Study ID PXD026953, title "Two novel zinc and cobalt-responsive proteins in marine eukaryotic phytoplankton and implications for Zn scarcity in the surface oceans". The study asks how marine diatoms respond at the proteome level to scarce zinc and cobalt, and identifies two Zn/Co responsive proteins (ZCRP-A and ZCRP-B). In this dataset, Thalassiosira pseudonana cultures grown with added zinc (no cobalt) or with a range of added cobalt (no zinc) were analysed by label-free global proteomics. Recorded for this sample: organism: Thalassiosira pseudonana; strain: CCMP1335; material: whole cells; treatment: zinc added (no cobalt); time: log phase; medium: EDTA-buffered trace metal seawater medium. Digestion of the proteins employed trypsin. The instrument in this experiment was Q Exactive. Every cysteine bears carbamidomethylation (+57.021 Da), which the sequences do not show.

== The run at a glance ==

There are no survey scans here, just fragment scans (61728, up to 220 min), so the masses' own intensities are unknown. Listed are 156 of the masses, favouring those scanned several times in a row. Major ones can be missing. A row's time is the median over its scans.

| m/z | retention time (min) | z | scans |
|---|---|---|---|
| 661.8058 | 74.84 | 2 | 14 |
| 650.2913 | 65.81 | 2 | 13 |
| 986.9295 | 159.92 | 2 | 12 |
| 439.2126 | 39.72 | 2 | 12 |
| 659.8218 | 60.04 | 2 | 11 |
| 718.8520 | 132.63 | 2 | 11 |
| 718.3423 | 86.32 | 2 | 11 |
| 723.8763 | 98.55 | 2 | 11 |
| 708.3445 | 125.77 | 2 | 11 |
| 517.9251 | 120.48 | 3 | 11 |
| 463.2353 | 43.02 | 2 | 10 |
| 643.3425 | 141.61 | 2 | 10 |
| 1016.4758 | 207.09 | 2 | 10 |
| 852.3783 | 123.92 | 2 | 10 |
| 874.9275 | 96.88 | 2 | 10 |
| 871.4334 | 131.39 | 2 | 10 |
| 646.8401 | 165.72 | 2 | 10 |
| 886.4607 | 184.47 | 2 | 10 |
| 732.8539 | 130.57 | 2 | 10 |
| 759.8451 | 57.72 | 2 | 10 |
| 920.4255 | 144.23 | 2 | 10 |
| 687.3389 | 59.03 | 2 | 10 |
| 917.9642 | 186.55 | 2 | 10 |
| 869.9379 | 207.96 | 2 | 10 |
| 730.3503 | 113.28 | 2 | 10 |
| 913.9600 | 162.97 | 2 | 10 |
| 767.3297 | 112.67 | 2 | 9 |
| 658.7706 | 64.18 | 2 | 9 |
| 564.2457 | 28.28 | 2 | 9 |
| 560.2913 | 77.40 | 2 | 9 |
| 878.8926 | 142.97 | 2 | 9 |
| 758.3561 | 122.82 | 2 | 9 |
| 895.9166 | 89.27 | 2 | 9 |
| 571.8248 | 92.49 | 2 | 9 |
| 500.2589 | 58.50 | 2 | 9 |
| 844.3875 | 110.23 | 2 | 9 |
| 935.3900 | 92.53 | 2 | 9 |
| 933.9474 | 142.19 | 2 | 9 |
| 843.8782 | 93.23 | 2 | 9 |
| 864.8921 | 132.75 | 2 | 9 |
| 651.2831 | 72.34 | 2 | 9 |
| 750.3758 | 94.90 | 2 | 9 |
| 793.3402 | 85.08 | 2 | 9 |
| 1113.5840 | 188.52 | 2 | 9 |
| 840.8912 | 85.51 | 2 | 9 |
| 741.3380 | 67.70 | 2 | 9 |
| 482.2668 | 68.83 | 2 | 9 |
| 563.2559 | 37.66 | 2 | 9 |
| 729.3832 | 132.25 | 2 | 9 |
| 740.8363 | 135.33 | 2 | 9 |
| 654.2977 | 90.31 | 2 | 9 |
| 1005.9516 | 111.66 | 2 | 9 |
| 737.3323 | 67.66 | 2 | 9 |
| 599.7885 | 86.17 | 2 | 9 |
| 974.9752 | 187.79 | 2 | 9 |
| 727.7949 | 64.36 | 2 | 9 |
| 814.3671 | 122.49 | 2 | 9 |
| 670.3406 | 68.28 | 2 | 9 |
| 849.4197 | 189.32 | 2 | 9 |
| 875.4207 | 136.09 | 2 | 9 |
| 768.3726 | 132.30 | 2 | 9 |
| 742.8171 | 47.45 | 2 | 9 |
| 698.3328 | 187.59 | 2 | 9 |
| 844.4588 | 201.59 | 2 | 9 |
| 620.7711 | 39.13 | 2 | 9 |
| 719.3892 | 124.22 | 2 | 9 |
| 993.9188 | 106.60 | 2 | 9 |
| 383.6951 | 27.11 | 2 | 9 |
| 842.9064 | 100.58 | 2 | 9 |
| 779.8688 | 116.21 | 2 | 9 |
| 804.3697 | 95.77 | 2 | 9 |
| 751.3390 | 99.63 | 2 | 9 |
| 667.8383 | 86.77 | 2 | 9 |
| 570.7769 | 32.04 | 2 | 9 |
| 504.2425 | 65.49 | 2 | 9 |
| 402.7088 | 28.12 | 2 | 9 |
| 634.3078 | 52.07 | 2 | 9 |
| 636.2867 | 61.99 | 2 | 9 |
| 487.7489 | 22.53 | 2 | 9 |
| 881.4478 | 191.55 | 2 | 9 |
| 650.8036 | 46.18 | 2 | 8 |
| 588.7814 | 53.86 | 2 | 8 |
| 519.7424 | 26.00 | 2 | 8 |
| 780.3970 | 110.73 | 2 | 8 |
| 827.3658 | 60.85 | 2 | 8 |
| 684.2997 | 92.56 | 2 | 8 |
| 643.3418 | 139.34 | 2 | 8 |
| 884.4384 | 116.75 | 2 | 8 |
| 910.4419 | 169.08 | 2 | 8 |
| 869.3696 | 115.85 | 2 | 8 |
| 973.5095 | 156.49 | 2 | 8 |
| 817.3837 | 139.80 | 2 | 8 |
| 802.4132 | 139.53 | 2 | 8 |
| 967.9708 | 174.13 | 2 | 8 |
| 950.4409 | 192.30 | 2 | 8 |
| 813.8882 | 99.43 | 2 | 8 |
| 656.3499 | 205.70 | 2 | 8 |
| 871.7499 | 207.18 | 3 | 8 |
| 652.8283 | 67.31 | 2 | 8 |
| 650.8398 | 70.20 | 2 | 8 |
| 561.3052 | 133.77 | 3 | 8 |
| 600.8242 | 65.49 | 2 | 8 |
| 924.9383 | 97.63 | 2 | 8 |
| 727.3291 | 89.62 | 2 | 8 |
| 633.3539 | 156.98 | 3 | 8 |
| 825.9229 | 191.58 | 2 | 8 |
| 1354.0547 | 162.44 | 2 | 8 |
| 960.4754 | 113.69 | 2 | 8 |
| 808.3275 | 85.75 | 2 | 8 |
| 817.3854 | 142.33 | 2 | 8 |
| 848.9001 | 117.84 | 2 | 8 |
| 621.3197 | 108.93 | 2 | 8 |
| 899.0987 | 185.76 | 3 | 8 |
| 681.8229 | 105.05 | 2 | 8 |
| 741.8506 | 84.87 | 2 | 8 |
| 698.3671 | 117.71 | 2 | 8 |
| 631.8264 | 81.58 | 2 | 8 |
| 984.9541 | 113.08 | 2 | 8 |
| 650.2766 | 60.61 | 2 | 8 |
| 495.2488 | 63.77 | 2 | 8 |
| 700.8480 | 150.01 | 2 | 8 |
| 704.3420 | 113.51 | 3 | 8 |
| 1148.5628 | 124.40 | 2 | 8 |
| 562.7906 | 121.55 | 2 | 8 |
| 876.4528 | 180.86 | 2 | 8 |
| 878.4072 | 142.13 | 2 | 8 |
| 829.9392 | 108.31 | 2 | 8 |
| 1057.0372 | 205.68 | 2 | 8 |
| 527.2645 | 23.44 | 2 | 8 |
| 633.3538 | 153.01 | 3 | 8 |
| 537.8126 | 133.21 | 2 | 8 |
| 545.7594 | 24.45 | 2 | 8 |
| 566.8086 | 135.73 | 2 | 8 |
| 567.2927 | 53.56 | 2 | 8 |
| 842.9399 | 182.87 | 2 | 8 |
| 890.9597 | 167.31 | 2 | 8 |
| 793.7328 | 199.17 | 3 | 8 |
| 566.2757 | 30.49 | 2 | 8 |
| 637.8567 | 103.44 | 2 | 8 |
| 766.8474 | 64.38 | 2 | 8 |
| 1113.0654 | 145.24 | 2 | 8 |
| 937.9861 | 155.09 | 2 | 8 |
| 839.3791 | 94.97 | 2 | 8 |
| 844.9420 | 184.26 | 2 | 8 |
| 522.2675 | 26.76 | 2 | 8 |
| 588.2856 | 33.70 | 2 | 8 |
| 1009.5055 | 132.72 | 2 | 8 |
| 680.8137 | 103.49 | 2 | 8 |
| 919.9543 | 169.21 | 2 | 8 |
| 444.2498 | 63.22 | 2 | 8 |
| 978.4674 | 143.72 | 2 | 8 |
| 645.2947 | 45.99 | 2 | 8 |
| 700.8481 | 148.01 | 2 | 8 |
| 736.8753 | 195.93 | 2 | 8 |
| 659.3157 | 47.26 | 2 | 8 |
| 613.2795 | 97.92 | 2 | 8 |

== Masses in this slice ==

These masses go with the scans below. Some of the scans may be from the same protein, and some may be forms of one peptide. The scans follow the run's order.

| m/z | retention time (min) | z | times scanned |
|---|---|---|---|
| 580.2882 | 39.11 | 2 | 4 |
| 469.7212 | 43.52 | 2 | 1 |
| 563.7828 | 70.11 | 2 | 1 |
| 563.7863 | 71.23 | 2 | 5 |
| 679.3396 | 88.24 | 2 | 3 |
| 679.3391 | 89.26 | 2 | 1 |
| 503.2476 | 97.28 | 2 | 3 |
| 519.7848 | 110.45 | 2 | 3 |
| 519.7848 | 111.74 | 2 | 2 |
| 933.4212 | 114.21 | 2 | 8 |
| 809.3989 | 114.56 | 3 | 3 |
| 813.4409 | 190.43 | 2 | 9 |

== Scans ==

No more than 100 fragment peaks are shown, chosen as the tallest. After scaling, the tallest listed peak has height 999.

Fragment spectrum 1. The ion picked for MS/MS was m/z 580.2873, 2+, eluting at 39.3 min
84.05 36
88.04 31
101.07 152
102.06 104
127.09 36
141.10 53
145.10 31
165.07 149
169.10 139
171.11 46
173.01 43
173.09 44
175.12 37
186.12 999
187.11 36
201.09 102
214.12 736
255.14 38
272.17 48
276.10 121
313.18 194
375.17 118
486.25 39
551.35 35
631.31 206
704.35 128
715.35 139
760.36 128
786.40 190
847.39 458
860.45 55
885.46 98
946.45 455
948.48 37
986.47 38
Match: NVVSESSANPR
Match confidence: 99%
Fragment assignments:
84.05 E-H2O immonium
102.06 E immonium
169.10 int(VS-H2O)
175.12 y1
186.12 a2
187.11 int(VS)
214.12 b2
255.14 y2-NH3
272.17 y2
313.18 b3
631.31 y6
760.36 y7
847.39 y8
946.45 y9
Likely co-fragmented peptide: M[Oxidation]QVAPDQEVK (2+), giving b2 276.10, b3 375.17, y6 715.35, y7 786.40, y8 885.46

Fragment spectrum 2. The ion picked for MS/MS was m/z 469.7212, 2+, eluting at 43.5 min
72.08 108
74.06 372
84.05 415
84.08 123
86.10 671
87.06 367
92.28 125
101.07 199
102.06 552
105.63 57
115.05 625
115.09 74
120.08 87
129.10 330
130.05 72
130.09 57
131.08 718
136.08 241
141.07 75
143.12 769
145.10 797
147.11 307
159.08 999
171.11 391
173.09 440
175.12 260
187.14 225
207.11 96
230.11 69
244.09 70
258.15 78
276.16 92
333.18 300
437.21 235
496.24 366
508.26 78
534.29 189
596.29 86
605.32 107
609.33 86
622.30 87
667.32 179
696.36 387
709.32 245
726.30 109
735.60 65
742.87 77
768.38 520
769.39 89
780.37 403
Match: SAASNAFDR
Match confidence: 99%
Fragment assignments:
87.06 N immonium
120.08 F immonium
131.08 a2
141.07 b2-H2O
159.08 b2
175.12 y1
230.11 b3
437.21 y3
508.26 y4
622.30 y5
709.32 y6
780.37 y7

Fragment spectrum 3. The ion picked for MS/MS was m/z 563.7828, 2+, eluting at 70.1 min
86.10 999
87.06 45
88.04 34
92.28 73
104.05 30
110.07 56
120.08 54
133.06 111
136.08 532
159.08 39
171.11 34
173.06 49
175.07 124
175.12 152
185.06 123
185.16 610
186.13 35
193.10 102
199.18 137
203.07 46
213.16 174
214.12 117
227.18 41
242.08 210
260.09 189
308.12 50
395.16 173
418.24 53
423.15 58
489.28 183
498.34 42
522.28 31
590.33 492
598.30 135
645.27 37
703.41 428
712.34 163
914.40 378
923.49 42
Match: DSGYLTAATAR via the M+1 peak
Match confidence: 99%
Fragment assignments:
86.10 L/I immonium
88.04 a1
136.08 Y immonium
175.07 a2
175.12 y1
185.06 b2-H2O
203.07 b2
242.08 b3-H2O
260.09 b3
308.12 int(SGY)
395.16 a4
418.24 y4
423.15 b4
489.28 y5
590.33 y6
703.41 y7
923.49 y9

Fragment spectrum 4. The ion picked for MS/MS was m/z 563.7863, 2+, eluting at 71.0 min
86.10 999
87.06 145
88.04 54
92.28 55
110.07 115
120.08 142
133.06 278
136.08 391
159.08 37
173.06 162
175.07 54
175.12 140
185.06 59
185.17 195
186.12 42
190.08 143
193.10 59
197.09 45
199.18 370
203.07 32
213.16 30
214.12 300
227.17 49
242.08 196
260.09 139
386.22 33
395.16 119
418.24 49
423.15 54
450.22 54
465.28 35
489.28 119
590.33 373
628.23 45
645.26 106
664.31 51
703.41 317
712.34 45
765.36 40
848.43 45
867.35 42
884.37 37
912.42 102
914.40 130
Match: DSGYLTAATAR via the M+1 peak
Match confidence: 90%
Fragment assignments:
86.10 L/I immonium
88.04 a1
136.08 Y immonium
175.07 a2
175.12 y1
185.06 b2-H2O
203.07 b2
242.08 b3-H2O
260.09 b3
395.16 a4
418.24 y4
423.15 b4
489.28 y5
590.33 y6
703.41 y7

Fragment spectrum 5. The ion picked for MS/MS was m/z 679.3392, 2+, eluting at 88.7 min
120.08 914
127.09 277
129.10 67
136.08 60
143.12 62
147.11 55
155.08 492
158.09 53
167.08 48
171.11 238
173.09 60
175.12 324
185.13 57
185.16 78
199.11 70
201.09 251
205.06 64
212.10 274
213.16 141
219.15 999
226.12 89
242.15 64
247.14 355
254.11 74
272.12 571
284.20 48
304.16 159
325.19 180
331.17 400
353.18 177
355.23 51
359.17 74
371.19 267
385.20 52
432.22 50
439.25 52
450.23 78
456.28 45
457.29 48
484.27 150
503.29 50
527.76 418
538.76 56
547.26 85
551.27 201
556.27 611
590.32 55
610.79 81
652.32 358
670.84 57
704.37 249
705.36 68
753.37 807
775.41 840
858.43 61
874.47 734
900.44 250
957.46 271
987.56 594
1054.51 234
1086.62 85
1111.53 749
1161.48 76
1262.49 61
Match: FVGPGFTTTSTSR
Match confidence: 99%
Fragment assignments:
120.08 F immonium
127.09 int(GP-CO)
155.08 int(GP)
158.09 y1-NH3
175.12 y1
212.10 int(GPG)
219.15 a2
247.14 b2
304.16 b3
359.17 int(GPGF)
432.22 y4-H2O
450.23 y4
527.76 y10^2
547.26 y11-H2O^2
551.27 y5
556.27 y11^2
652.32 y6
753.37 y7
900.44 y8
957.46 y9
1054.51 y10
1111.53 y11

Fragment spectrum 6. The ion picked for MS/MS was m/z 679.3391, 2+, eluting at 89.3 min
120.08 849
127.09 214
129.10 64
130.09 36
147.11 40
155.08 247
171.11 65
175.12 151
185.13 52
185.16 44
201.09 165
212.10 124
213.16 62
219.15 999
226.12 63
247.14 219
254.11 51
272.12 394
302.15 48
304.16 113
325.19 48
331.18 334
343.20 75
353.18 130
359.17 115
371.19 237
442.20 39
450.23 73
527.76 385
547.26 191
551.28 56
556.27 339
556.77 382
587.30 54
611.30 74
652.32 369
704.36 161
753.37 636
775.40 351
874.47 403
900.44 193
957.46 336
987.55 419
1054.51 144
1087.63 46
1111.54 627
Same precursor as scan 5. The peaks in common include scan 5's y6, y7, y8, y9, y10, y10^2, y11 and y11^2.
Match: FVGPGFTTTSTSR
Match confidence: 99%
Fragment assignments:
120.08 F immonium
127.09 int(GP-CO)
155.08 int(GP)
175.12 y1
212.10 int(GPG)
219.15 a2
247.14 b2
302.15 int(PGF)
304.16 b3
359.17 int(GPGF)
442.20 y8-NH3^2
450.23 y4
527.76 y10^2
547.26 y11-H2O^2
551.28 y5
556.27 y11^2
556.77 y11^2+i
587.30 b6-H2O
652.32 y6
753.37 y7
900.44 y8
957.46 y9
1054.51 y10
1111.54 y11

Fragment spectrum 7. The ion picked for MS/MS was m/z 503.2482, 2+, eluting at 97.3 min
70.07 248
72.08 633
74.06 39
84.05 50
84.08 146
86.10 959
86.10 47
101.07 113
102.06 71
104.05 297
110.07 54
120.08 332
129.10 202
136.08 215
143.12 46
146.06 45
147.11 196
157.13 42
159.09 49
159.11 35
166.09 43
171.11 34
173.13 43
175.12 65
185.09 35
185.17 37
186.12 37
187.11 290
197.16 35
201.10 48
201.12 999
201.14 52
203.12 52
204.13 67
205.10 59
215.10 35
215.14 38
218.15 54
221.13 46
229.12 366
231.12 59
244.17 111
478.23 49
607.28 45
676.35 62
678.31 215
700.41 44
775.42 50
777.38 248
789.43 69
Match: DIVAEMEAK
Match confidence: 99%
Fragment assignments:
72.08 V immonium
84.05 E-H2O immonium
84.08 K-NH3 immonium
86.10 L/I immonium
102.06 E immonium
104.05 M immonium
129.10 y1-H2O
143.12 int(VA-CO)
147.11 y1
171.11 int(VA)
201.12 a2
218.15 y2
229.12 b2
478.23 y4
607.28 y5
678.31 y6
777.38 y7

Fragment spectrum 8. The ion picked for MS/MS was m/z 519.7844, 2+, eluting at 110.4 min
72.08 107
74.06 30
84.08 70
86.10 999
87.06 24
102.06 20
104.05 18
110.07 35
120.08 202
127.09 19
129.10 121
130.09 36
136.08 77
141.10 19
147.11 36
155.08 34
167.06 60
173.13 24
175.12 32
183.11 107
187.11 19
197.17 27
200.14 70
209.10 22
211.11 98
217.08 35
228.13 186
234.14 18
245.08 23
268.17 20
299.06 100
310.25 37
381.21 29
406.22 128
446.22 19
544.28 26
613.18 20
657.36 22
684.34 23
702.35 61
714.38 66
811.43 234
Match: INPGLYFSK
Match confidence: 99%
Fragment assignments:
84.08 K-NH3 immonium
86.10 L/I immonium
87.06 N immonium
120.08 F immonium
127.09 int(PG-CO)
129.10 y1-H2O
130.09 y1-NH3
136.08 Y immonium
147.11 y1
155.08 int(PG)
200.14 a2
211.11 b2-NH3
228.13 b2
234.14 y2
268.17 int(PGL)
381.21 y3
406.22 y7^2
544.28 y4
657.36 y5
714.38 y6
811.43 y7

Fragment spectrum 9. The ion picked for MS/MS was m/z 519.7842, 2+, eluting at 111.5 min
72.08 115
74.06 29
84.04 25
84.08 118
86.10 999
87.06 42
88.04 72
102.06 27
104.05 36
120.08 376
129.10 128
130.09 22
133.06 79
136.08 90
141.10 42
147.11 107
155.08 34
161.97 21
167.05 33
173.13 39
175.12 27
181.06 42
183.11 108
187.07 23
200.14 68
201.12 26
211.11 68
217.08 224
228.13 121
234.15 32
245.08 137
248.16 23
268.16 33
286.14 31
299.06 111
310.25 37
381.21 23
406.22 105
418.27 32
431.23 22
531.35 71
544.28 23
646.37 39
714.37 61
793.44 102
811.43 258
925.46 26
The same precursor as scan 8. Recurring here: that scan's b2, y1, y2, y3, y4, y6, y7 and y7^2.
Match: INPGLYFSK
Match confidence: 99%
Fragment assignments:
84.08 K-NH3 immonium
86.10 L/I immonium
87.06 N immonium
120.08 F immonium
129.10 y1-H2O
130.09 y1-NH3
136.08 Y immonium
147.11 y1
155.08 int(PG)
200.14 a2
211.11 b2-NH3
228.13 b2
234.15 y2
268.16 int(PGL)
381.21 y3
406.22 y7^2
431.23 int(PGLY)
544.28 y4
714.37 y6
811.43 y7
925.46 y8
Likely co-fragmented peptide: DEFDLGITK (2+), giving b2 245.08, y2 248.16, y4 418.27, y5 531.35, y6 646.37, y7 793.44

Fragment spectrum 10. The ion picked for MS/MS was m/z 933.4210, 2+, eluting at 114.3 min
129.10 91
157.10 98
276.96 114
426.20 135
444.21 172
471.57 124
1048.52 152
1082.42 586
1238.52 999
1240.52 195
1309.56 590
Match: GVESAIAGVSGCMGQDEAK
Match confidence: 90%
Fragment assignments:
129.10 a2
157.10 b2
426.20 b5-H2O
444.21 b5
1082.42 y10
1238.52 y12
1309.56 y13

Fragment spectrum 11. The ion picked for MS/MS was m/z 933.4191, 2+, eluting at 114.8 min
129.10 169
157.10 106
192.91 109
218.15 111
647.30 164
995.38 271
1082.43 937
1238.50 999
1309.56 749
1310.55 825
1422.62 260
Same precursor as scan 10. Shared peaks include scan 10's b2, y10, y12 and y13.
Match: GVESAIAGVSGCMGQDEAK
Match confidence: 90%
Fragment assignments:
129.10 a2
157.10 b2
218.15 y2
647.30 y6
995.38 y9
1082.43 y10
1238.50 y12
1309.56 y13
1310.55 y13+i
1422.62 y14

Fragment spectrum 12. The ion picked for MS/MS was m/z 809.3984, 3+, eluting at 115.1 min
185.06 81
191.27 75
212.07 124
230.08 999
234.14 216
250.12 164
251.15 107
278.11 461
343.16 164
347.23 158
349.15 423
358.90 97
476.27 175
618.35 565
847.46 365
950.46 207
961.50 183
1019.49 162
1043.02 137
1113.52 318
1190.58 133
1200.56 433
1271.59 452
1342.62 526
Match: DNINVIHTIGGDDTNTQAAELSK
Match confidence: 90%
Fragment assignments:
212.07 b2-H2O
230.08 b2
234.14 y2
251.15 int(IH)
343.16 b3
347.23 y3
476.27 y4
618.35 y6
847.46 y8
961.50 y9

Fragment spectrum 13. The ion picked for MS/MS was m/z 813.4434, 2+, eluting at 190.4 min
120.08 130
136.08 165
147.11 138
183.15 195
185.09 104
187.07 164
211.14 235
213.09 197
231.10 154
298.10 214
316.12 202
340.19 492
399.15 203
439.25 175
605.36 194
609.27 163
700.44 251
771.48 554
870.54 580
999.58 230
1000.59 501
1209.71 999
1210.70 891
Match: EGETPLEVAAQQLIK
Match confidence: 99%
Fragment assignments:
147.11 y1
183.15 int(PL-CO)
187.07 b2
211.14 int(PL)
213.09 int(ET-H2O)
231.10 int(ET)
298.10 b3-H2O
316.12 b3
340.19 int(PLE)
399.15 b4-H2O
439.25 int(PLEV)
605.36 y11^2
700.44 y6
771.48 y7
870.54 y8
999.58 y9
1209.71 y11

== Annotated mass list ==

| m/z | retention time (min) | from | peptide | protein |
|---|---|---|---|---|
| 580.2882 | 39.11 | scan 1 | NVVSESSANPR | PFK2 |
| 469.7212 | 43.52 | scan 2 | SAASNAFDR | PFK2 |
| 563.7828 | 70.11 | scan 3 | DSGYLTAATAR via the M+1 peak | PFK2 |
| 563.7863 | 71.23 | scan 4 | DSGYLTAATAR via the M+1 peak | PFK2 |
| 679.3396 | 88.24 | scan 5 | FVGPGFTTTSTSR | PFK2 |
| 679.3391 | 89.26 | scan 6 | FVGPGFTTTSTSR | PFK2 |
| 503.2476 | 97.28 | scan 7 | DIVAEMEAK | PFK2 |
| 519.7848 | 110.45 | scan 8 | INPGLYFSK | PFK2 |
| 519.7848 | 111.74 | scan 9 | INPGLYFSK | PFK2 |
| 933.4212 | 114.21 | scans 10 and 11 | GVESAIAGVSGCMGQDEAK | PFK2 |
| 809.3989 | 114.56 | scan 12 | DNINVIHTIGGDDTNTQAAELSK | PFK2 |
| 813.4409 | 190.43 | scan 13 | EGETPLEVAAQQLIK | PFK2 |

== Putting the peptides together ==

- Scans 1, 2, 3, 4, 5, 6, 7, 8, 9, 10, 11, 12 and 13: 9 peptides of Pyrophosphate--fructose 6-phosphate 1-phosphotransferase (PFK2, B8BZ41, Thalassiosira pseudonana). These scans cover residues 101-138, 183-193, 204-214, 225-237, 280-288, 305-313, 335-343 and 353-371 of its 407 residues.